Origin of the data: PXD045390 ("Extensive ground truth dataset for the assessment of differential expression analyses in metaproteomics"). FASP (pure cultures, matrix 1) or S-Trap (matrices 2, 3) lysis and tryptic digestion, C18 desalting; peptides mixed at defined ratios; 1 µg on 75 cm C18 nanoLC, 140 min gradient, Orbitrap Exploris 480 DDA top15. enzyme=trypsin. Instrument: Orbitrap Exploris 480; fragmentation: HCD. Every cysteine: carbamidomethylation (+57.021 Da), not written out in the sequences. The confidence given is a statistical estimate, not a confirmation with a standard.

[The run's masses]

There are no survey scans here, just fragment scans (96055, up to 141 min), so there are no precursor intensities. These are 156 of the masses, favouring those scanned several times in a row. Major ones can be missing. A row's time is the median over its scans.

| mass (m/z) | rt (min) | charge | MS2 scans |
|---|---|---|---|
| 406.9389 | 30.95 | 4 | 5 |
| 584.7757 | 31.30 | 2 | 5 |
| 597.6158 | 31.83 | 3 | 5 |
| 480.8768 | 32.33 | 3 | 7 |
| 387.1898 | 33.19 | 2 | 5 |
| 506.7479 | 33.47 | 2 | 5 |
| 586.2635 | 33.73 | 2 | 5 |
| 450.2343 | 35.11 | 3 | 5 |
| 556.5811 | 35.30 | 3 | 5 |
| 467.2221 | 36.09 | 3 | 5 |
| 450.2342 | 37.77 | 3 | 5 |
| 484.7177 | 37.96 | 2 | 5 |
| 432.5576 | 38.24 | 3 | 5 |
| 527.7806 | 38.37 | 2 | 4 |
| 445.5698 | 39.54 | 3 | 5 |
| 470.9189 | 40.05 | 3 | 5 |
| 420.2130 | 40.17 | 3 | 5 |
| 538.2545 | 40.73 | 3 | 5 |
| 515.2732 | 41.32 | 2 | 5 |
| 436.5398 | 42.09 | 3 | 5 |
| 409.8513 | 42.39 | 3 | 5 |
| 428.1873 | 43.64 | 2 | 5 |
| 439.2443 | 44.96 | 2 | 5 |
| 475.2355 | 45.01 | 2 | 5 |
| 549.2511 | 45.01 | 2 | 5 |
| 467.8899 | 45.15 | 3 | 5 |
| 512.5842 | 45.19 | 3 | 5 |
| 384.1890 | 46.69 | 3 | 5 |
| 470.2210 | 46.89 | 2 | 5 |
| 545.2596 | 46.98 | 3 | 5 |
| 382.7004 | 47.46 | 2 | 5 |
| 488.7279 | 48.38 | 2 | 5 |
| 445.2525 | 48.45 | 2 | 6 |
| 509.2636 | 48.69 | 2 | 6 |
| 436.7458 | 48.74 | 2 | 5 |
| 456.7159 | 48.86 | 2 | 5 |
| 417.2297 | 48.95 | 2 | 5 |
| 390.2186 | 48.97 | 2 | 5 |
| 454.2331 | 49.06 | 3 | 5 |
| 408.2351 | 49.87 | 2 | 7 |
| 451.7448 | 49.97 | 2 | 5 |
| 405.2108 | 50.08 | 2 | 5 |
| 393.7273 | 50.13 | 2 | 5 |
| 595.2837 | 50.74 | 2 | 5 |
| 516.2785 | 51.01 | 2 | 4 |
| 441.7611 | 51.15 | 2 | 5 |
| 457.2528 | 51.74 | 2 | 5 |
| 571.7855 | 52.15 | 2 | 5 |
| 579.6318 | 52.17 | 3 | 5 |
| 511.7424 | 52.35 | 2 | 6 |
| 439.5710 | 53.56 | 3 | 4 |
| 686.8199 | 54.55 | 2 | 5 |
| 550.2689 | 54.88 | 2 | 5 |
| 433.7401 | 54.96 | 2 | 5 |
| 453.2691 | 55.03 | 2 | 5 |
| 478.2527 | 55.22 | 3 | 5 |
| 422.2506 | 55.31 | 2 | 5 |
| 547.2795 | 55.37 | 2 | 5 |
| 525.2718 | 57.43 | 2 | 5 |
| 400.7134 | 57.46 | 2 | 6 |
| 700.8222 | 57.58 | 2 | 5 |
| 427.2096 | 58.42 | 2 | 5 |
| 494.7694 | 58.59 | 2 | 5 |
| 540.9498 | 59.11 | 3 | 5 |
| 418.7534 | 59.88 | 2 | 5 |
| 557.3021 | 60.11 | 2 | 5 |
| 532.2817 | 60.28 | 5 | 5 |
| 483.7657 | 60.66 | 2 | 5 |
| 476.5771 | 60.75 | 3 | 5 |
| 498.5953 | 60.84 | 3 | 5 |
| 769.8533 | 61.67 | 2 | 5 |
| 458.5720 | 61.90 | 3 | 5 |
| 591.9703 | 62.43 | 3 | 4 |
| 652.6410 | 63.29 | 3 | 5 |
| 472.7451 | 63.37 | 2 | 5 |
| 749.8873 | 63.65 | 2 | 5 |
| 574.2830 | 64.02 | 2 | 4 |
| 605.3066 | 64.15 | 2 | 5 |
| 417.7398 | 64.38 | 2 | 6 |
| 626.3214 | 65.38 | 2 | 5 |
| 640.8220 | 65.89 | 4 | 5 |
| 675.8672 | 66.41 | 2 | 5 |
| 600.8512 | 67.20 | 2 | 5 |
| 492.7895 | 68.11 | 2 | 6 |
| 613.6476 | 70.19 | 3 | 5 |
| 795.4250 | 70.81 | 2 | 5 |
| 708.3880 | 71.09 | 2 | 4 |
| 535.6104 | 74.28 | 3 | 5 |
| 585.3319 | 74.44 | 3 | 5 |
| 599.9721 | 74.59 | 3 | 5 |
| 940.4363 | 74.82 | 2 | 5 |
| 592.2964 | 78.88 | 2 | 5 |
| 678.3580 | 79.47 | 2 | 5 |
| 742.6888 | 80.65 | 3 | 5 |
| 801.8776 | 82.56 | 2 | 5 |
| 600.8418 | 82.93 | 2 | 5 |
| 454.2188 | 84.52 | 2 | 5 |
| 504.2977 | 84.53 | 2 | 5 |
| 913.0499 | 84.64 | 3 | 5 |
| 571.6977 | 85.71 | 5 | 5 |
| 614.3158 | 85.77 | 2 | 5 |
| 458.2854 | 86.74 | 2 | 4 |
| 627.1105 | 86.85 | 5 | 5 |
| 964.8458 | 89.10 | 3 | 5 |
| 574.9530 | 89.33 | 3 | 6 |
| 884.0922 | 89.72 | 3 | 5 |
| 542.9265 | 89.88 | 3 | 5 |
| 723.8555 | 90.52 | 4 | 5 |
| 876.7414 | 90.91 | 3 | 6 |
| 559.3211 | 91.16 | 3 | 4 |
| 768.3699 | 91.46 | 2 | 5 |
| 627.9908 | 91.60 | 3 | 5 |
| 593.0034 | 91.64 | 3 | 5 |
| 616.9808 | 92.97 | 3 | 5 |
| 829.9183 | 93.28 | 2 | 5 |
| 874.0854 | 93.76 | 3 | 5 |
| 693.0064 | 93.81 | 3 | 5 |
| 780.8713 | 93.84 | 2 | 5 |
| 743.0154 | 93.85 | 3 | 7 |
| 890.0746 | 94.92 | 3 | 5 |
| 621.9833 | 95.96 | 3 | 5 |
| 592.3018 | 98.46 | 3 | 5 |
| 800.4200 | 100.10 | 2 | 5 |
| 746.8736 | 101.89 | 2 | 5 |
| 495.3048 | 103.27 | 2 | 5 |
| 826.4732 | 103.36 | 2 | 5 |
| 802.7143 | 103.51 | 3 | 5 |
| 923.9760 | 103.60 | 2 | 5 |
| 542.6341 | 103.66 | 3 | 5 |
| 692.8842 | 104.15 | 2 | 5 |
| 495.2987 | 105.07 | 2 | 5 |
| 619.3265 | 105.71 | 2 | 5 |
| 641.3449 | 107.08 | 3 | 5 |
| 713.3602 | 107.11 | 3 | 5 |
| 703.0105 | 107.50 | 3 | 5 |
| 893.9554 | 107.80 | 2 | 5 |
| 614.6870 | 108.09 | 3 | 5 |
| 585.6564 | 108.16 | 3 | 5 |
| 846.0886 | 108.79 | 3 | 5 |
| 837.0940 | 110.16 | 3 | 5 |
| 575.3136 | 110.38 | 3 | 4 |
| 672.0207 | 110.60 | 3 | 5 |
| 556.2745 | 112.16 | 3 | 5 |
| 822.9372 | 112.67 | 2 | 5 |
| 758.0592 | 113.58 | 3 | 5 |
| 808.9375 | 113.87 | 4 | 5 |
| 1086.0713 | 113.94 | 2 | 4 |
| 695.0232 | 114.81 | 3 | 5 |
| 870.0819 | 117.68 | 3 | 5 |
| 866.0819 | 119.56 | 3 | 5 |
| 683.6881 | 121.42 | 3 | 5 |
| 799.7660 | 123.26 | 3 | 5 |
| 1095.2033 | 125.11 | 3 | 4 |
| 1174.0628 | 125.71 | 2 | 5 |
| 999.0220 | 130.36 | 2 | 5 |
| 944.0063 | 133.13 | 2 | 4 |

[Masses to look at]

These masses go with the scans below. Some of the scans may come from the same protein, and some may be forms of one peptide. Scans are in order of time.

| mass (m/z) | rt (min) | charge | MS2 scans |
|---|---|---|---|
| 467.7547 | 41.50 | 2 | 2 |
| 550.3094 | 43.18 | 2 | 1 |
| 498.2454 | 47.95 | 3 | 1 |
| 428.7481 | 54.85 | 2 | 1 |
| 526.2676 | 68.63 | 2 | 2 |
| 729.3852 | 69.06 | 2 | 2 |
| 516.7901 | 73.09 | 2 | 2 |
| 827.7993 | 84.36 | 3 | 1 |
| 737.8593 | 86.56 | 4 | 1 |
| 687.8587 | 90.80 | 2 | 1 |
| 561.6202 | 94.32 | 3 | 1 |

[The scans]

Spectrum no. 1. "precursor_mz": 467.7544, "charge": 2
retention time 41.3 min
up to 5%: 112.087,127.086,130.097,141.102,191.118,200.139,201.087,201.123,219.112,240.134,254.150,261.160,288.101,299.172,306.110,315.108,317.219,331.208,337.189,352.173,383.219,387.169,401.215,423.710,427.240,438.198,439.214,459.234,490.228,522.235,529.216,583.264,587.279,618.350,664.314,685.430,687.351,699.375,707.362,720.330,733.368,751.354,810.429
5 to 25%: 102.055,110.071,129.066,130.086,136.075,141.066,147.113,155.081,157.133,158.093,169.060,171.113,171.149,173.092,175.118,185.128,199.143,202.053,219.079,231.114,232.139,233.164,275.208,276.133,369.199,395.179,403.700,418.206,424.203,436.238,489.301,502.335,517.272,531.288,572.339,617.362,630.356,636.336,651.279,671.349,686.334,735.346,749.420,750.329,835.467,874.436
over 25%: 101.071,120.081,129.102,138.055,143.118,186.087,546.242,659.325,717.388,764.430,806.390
Sequence: ANIM[+15.9949]ATAVK
Conf.: 90%
Also possible: none close
Protein: Anaphase-promoting complex subunit 4-like WD40 domain-containing protein (RL4149, Q1MBP5, Rhizobium johnstonii)
Marked peaks: 129.102 [y1-H2O] | 130.086 [y1-NH3] | 147.113 [y1] | 158.093 [a2] | 169.060 [b2-NH3] | 186.087 [b2] | 201.123 [y4-NH3 2+] | 299.172 [b3] | 317.219 [y3] | 489.301 [y5] | 572.339 [y6-CH4SO] | 636.336 [y6] | 749.420 [y7]
Probable second peptide in the scan: VAFDAGVKK (2+), giving 171.113 [b2] | 275.208 [y2] | 502.335 [y5] | 617.362 [y6] | 764.430 [y7] | 835.467 [y8]

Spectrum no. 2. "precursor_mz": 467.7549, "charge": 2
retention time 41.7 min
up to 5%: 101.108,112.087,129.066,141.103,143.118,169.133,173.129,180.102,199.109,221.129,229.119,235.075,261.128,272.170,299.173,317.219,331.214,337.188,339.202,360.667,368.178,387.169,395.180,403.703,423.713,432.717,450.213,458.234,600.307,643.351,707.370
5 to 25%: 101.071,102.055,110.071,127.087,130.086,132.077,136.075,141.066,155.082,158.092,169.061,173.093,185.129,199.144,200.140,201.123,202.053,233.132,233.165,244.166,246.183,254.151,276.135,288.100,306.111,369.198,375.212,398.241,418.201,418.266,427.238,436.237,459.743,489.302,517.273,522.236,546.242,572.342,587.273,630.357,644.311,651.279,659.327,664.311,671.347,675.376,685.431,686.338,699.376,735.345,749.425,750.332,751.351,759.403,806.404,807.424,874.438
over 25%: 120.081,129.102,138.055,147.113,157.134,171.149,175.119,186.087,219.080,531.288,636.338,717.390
The same precursor as scan 1 and at about the same time. Shared peaks include that scan's b2, b3, y1, y3, y5, y6 and y7.
Sequence: ANIM[+15.9949]ATAVK
Conf.: 99%
Also possible: none close
Protein: Anaphase-promoting complex subunit 4-like WD40 domain-containing protein (RL4149, Q1MBP5, Rhizobium johnstonii)
Marked peaks: 101.108 [K immonium] | 129.102 [y1-H2O] | 130.086 [y1-NH3] | 147.113 [y1] | 158.092 [a2] | 169.061 [b2-NH3] | 186.087 [b2] | 201.123 [y4-NH3 2+] | 246.183 [y2] | 299.173 [b3] | 317.219 [y3] | 375.212 [y7 2+] | 418.266 [y4] | 489.302 [y5] | 572.342 [y6-CH4SO] | 636.338 [y6] | 749.425 [y7]

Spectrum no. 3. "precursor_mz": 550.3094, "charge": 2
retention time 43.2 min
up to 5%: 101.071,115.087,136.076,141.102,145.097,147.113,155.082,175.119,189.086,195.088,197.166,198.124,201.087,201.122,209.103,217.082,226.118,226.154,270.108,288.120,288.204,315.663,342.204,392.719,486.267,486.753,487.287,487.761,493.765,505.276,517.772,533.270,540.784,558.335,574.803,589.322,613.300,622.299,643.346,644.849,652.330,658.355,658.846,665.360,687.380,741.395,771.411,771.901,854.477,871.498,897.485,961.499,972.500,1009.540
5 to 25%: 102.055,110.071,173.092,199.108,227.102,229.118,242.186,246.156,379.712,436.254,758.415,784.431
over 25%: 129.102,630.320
Sequence: LDIKPGTEAR
Conf.: 99%
Also possible: none close
Protein: Anaphase-promoting complex subunit 4-like WD40 domain-containing protein (RL4149, Q1MBP5, Rhizobium johnstonii)
Marked peaks: 102.055 [E immonium] | 155.082 [int PG] | 173.092 [int EA-CO] | 175.119 [y1] | 201.087 [int EA] | 201.122 [a2] | 226.154 [int KP] | 229.118 [b2] | 242.186 [int IK] | 246.156 [y2] | 270.108 [int GTE-H2O] | 288.120 [int GTE] | 315.663 [y6 2+] | 342.204 [b3] | 379.712 [y7 2+] | 436.254 [y8 2+] | 493.765 [y9 2+] | 533.270 [y5] | 613.300 [y6-NH3] | 630.320 [y6] | 741.395 [y7-NH3] | 758.415 [y7] | 871.498 [y8]

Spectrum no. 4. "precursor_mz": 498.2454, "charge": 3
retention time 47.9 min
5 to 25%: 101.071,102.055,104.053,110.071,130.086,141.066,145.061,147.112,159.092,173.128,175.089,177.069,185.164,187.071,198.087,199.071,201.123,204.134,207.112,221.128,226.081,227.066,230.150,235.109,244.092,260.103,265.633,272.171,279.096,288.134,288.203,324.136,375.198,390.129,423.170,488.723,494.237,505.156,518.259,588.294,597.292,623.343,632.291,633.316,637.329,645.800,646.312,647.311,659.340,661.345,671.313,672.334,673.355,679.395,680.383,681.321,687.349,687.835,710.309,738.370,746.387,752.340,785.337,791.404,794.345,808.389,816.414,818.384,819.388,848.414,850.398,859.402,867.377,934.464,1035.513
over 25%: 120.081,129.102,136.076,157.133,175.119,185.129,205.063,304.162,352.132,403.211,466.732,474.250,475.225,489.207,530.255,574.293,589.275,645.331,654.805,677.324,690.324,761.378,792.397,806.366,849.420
Sequence: LADGTTKEFPEER
Conf.: 99%
Also possible: none close
Protein: Anaphase-promoting complex subunit 4-like WD40 domain-containing protein (RL4149, Q1MBP5, Rhizobium johnstonii)
Marked peaks: 102.055 [E immonium] | 120.081 [F immonium] | 157.133 [a2] | 175.119 [y1] | 185.129 [b2] | 244.092 [int ADG] | 265.633 [y4 2+] | 304.162 [y2] | 518.259 [y8 2+] | 530.255 [y4] | 588.294 [y10-H2O 2+] | 597.292 [y10 2+] | 645.800 [y11-H2O 2+] | 654.805 [y11 2+] | 677.324 [y5] | 681.321 [y12-H2O 2+] | 690.324 [y12 2+] | 806.366 [y6] | 816.414 [b8] | 934.464 [y7] | 1035.513 [y8]
Probable second peptide in the scan: M[+15.9949]GFAVGNER (2+), giving 205.063 [b2] | 352.132 [b3] | 423.170 [b4] | 475.225 [y4] | 574.293 [y5] | 645.331 [y6] | 792.397 [y7] | 849.420 [y8]

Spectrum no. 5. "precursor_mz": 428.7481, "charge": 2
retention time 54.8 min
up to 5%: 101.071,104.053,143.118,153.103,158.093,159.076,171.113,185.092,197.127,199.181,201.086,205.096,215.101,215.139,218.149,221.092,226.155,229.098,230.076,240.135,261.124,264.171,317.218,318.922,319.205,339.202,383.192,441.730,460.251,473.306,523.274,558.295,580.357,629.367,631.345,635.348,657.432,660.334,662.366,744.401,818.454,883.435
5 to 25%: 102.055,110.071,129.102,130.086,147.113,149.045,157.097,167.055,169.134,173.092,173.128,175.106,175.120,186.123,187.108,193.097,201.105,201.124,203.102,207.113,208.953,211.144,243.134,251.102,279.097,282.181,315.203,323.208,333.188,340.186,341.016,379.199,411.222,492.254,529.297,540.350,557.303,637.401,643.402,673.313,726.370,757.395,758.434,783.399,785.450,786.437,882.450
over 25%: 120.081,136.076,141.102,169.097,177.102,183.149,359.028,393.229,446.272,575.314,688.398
Sequence: APLELGTR
Conf.: 99%
Also possible: none close
Protein: Anaphase-promoting complex subunit 4-like WD40 domain-containing protein (RL4149, Q1MBP5, Rhizobium johnstonii)
Marked peaks: 102.055 [E immonium] | 141.102 [a2] | 158.093 [y1-NH3] | 169.097 [b2] | 175.120 [y1] | 264.171 [b3-H2O] | 282.181 [b3] | 333.188 [y3] | 340.186 [int PLE] | 393.229 [y7 2+] | 411.222 [b4] | 446.272 [y4] | 557.303 [y5-H2O] | 575.314 [y5] | 688.398 [y6] | 785.450 [y7]

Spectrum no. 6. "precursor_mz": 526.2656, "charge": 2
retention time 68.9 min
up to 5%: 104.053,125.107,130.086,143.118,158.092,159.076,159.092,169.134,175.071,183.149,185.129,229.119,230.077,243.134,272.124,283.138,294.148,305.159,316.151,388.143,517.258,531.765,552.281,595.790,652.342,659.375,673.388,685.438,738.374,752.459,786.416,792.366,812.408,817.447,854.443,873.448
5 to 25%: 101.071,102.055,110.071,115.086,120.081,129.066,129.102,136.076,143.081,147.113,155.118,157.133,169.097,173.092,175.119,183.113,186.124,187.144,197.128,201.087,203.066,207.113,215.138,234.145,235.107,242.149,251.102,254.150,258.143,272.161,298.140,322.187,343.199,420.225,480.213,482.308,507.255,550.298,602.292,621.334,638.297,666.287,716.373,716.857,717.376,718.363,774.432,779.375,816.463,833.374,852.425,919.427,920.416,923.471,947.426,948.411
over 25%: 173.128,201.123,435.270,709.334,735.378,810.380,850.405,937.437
Sequence: GAITAMSWSK
Conf.: 99%
Also possible: none close
Protein: Anaphase-promoting complex subunit 4-like WD40 domain-containing protein (RL4149, Q1MBP5, Rhizobium johnstonii)
Marked peaks: 101.071 [a2] | 104.053 [M immonium] | 129.066 [b2] | 129.102 [y1-H2O] | 130.086 [y1-NH3] | 147.113 [y1] | 159.092 [W immonium] | 234.145 [y2] | 242.149 [b3] | 343.199 [b4] | 420.225 [y3] | 507.255 [y4] | 517.258 [p-H2O 2+] | 638.297 [y5] | 709.334 [y6] | 792.366 [y7-H2O] | 810.380 [y7] | 923.471 [y8]
Probable second peptide in the scan: LSDNADLFR (2+), giving 175.119 [y1] | 201.123 [b2] | 316.151 [b3] | 322.187 [y2] | 435.270 [y3] | 550.298 [y4] | 621.334 [y5] | 735.378 [y6] | 850.405 [y7] | 937.437 [y8]

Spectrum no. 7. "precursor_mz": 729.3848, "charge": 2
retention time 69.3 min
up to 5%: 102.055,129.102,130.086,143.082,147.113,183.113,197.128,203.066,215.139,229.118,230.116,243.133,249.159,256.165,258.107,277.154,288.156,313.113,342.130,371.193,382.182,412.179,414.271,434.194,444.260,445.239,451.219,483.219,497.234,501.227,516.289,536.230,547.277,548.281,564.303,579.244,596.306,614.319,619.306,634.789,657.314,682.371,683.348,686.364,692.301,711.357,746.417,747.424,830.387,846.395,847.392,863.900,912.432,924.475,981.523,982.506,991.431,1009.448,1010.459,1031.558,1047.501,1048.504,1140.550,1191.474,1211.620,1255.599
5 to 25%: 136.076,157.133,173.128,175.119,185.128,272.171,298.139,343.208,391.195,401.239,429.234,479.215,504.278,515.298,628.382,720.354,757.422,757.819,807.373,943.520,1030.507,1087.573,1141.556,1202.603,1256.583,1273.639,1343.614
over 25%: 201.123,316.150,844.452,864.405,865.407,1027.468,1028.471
Sequence: IAADGSVSEIATAPR
Conf.: 50%
Also possible: IAADGSVSELATAPR [50%]
I/L variants: identical fragment masses.
Protein: Anaphase-promoting complex subunit 4-like WD40 domain-containing protein (RL4149, Q1MBP5, Rhizobium johnstonii)
Marked peaks for the leading candidate: 102.055 [E immonium] | 157.133 [a2] | 175.119 [y1] | 185.128 [b2] | 256.165 [b3] | 258.107 [int AAD] | 272.171 [y2] | 343.208 [y3] | 371.193 [b4] | 444.260 [y4] | 497.234 [b6-H2O] | 515.298 [y5] | 596.306 [b7-H2O] | 614.319 [b7] | 628.382 [y6] | 757.422 [y7] | 830.387 [b9] | 844.452 [y8] | 943.520 [y9] | 1087.573 [y11] | 1202.603 [y12] | 1273.639 [y13]
Probable second peptide in the scan: ISDIYGSTDISER (2+), giving 201.123 [b2] | 316.150 [b3] | 391.195 [y3] | 429.234 [b4] | 504.278 [y4] | 619.306 [y5] | 720.354 [y6] | 864.405 [y8] | 1027.468 [y9] | 1140.550 [y10]

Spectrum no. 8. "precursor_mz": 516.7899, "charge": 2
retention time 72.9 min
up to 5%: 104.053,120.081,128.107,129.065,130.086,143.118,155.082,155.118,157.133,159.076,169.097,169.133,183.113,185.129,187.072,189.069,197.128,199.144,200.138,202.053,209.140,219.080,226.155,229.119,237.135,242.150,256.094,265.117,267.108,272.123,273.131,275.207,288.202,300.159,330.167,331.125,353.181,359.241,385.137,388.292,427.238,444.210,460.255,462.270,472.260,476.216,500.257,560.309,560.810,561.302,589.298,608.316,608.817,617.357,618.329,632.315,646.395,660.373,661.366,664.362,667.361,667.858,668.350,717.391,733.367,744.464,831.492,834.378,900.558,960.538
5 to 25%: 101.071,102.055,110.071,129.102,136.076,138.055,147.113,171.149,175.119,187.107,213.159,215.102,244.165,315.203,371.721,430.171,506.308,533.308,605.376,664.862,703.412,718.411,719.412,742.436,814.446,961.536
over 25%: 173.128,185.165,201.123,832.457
Sequence: TVEGLAFAPK
Conf.: 99%
Also possible: none close
Protein: Anaphase-promoting complex subunit 4-like WD40 domain-containing protein (RL4149, Q1MBP5, Rhizobium johnstonii)
Marked peaks: 102.055 [E immonium] | 120.081 [F immonium] | 129.102 [y1-H2O] | 130.086 [y1-NH3] | 147.113 [y1] | 157.133 [int LA-CO] | 159.076 [int EG-CO] | 169.097 [int AP] | 173.128 [a2] | 183.113 [b2-H2O] | 185.129 [int LA] | 187.072 [int EG] | 201.123 [b2] | 226.155 [y2-H2O] | 229.119 [int VE] | 242.150 [int GLA] | 244.165 [y2] | 315.203 [y3] | 330.167 [b3] | 462.270 [y4] | 533.308 [y5] | 646.395 [y6] | 703.412 [y7] | 814.446 [y8-H2O] | 832.457 [y8]
Probable second peptide in the scan: IVVDGTELTNDLKK (3+), giving 213.159 [b2] | 275.207 [y2] | 388.292 [y3] | 617.357 [y5] | 718.411 [y6] | 831.492 [y7] | 960.538 [y8]

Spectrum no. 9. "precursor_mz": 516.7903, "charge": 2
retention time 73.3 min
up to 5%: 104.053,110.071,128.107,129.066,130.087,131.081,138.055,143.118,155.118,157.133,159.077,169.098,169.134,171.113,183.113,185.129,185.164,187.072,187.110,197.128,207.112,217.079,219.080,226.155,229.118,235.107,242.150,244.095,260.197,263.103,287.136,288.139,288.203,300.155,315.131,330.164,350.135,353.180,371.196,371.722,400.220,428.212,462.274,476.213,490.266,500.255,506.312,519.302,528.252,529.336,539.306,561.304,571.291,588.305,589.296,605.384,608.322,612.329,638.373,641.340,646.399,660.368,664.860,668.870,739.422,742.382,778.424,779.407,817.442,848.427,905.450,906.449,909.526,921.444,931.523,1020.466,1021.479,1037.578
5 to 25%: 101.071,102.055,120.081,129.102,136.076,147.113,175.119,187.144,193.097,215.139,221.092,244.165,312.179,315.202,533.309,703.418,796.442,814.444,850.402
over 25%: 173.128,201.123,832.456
Same precursor as scan 8 and at about the same time. Shared peaks include scan 8's y1, y2, y3, y4, y5, y6, y7 and y8.
Sequence: TVEGLAFAPK
Conf.: 99%
Also possible: none close
Protein: Anaphase-promoting complex subunit 4-like WD40 domain-containing protein (RL4149, Q1MBP5, Rhizobium johnstonii)
Marked peaks: 102.055 [E immonium] | 120.081 [F immonium] | 129.102 [y1-H2O] | 130.087 [y1-NH3] | 143.118 [int GL-CO] | 147.113 [y1] | 157.133 [int LA-CO] | 159.077 [int EG-CO] | 169.098 [int AP] | 171.113 [int GL] | 173.128 [a2] | 183.113 [b2-H2O] | 185.129 [int LA] | 187.072 [int EG] | 201.123 [b2] | 226.155 [y2-H2O] | 229.118 [int VE] | 242.150 [int GLA] | 244.165 [y2] | 300.155 [int EGL] | 315.202 [y3] | 330.164 [b3] | 462.274 [y4] | 533.309 [y5] | 646.399 [y6] | 703.418 [y7] | 814.444 [y8-H2O] | 832.456 [y8] | 931.523 [y9]
Probable second peptide in the scan: TLIGEGAIGTVNHIR (3+), giving 175.119 [y1] | 215.139 [b2] | 288.203 [y2] | 539.306 [y4] | 638.373 [y5] | 739.422 [y6] | 796.442 [y7] | 909.526 [y8] | 1037.578 [y10]

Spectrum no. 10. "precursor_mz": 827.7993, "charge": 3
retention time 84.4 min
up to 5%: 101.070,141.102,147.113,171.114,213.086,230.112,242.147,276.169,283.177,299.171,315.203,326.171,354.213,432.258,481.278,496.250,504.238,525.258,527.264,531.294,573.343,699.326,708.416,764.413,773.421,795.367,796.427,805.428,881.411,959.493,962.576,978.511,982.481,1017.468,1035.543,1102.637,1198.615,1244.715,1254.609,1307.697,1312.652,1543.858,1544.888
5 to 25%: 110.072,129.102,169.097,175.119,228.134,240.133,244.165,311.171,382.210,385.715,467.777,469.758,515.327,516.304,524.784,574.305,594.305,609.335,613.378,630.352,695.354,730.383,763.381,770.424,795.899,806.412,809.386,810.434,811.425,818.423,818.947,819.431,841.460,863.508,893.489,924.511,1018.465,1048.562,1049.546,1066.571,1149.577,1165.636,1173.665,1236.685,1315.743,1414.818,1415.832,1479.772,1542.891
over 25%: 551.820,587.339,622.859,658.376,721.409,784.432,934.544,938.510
Sequence: unidentified

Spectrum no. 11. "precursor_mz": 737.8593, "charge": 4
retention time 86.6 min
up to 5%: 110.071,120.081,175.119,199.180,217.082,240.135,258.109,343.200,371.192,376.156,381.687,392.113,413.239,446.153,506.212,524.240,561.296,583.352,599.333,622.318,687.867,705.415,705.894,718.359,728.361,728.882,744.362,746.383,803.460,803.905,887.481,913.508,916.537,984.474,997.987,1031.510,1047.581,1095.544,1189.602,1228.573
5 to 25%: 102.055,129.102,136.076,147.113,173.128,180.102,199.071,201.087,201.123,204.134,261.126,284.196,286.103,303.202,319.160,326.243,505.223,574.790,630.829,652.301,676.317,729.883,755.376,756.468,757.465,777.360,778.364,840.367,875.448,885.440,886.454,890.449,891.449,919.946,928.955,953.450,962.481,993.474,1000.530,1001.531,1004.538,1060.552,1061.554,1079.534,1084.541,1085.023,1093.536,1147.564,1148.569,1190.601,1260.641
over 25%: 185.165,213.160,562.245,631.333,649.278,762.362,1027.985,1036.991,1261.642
Sequence: VSEAHQGMLTAIRDPYSESLISGGEDGK picked at isotope +1
Conf.: 99%
Also possible: none close
Protein: Anaphase-promoting complex subunit 4-like WD40 domain-containing protein (RL4149, Q1MBP5, Rhizobium johnstonii)
Marked peaks: 102.055 [E immonium] | 110.071 [H immonium] | 129.102 [y1-H2O] | 136.076 [Y immonium] | 147.113 [y1] | 173.128 [int SL-CO] | 199.071 [int SE-H2O] | 201.087 [int EA] | 201.123 [int SL] | 204.134 [y2] | 217.082 [int SE] | 319.160 [y3] | 381.687 [y8 2+] | 505.223 [y5] | 524.240 [b5] | 562.245 [y6] | 649.278 [y7] | 652.301 [b6] | 744.362 [y8-H2O] | 746.383 [b14-H2O 2+] | 755.376 [b14 2+] | 762.362 [y8] | 777.360 [y15 2+] | 803.905 [b15 2+] | 840.367 [b8] | 875.448 [y9] | 885.440 [b16 2+] | 919.946 [b17-H2O 2+] | 928.955 [b17 2+] | 953.450 [b9] | 962.481 [y10] | 984.474 [b18-H2O 2+] | 993.474 [b18 2+] | 997.987 [y19 2+] | 1027.985 [b19-H2O 2+] | 1036.991 [b19 2+] | 1084.541 [b20-H2O 2+] | 1085.023 [b20-NH3 2+] | 1093.536 [b20 2+] | 1148.569 [y22 2+]

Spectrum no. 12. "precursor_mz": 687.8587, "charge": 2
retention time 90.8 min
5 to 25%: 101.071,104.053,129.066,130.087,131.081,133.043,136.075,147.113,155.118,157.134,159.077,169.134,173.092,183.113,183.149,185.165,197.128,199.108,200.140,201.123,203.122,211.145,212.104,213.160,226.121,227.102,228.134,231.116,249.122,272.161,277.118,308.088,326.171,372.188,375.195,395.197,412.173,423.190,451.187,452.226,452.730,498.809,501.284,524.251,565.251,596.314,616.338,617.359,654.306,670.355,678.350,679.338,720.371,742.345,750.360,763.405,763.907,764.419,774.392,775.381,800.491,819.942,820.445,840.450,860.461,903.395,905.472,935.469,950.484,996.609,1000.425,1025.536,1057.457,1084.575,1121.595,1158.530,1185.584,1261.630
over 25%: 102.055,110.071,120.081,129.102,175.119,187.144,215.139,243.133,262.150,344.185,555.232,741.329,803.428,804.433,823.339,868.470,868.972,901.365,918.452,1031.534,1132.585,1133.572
Sequence: LETLDDATELVR
Conf.: 99%
Also possible: none close
Protein: MmgE/PrpD family protein (pRL110165, Q1M6M2, Rhizobium johnstonii)
Marked peaks: 102.055 [E immonium] | 175.119 [y1] | 215.139 [a2] | 243.133 [b2] | 326.171 [b3-H2O] | 344.185 [b3] | 617.359 [y5] | 679.338 [p-NH3 2+] | 803.428 [y7] | 804.433 [y7 M+1] | 918.452 [y8] | 1031.534 [y9] | 1132.585 [y10] | 1261.630 [y11]
Probable second peptide in the scan: SALTCEIQTGVCSVCYGR (3+), giving 159.077 [b2] | 272.161 [b3] | 555.232 [y4] | 654.306 [y5] | 901.365 [y7] | 1057.457 [y9]

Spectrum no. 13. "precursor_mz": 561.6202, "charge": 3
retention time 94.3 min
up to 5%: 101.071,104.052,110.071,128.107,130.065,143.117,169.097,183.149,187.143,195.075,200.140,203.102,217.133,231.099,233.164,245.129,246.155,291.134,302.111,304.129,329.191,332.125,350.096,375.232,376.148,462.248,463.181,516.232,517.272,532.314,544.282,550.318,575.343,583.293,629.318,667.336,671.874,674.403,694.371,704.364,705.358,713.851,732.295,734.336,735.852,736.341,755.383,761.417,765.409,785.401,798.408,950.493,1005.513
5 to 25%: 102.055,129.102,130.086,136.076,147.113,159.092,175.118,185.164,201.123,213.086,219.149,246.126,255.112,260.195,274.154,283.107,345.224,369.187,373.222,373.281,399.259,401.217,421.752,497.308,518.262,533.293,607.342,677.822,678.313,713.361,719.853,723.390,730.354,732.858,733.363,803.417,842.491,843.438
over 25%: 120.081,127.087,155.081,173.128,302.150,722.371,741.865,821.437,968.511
Sequence: unknown

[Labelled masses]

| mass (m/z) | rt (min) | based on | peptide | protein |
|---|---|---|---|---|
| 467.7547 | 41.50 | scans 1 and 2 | ANIM[+15.9949]ATAVK | Anaphase-promoting complex subunit 4-like WD40 domain-containing protein (Q1MBP5) |
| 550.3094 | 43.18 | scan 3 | LDIKPGTEAR | Anaphase-promoting complex subunit 4-like WD40 domain-containing protein (Q1MBP5) |
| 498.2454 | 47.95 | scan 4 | LADGTTKEFPEER | Anaphase-promoting complex subunit 4-like WD40 domain-containing protein (Q1MBP5) |
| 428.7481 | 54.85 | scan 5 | APLELGTR | Anaphase-promoting complex subunit 4-like WD40 domain-containing protein (Q1MBP5) |
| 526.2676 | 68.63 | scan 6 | GAITAMSWSK | Anaphase-promoting complex subunit 4-like WD40 domain-containing protein (Q1MBP5) |
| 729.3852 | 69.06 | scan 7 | IAADGSVSEIATAPR (I or L uncertain) | Anaphase-promoting complex subunit 4-like WD40 domain-containing protein (Q1MBP5) |
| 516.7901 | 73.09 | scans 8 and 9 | TVEGLAFAPK | Anaphase-promoting complex subunit 4-like WD40 domain-containing protein (Q1MBP5) |
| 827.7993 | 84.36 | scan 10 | unlabelled | - |
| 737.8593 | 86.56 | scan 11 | VSEAHQGMLTAIRDPYSESLISGGEDGK picked at isotope +1 | Anaphase-promoting complex subunit 4-like WD40 domain-containing protein (Q1MBP5) |
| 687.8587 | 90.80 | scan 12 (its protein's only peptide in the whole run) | LETLDDATELVR | MmgE/PrpD family protein (Q1M6M2) (rests on one peptide) |
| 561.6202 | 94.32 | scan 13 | unlabelled | - |

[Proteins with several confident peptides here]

- Scans 1, 2, 3, 4, 5, 6, 7, 8, 9 and 11: 8 peptides of Anaphase-promoting complex subunit 4-like WD40 domain-containing protein (RL4149, Q1MBP5, Rhizobium johnstonii). These scans cover residues 41-68, 72-86, 112-134, 192-201, 247-263 and 299-308 of its 329 residues.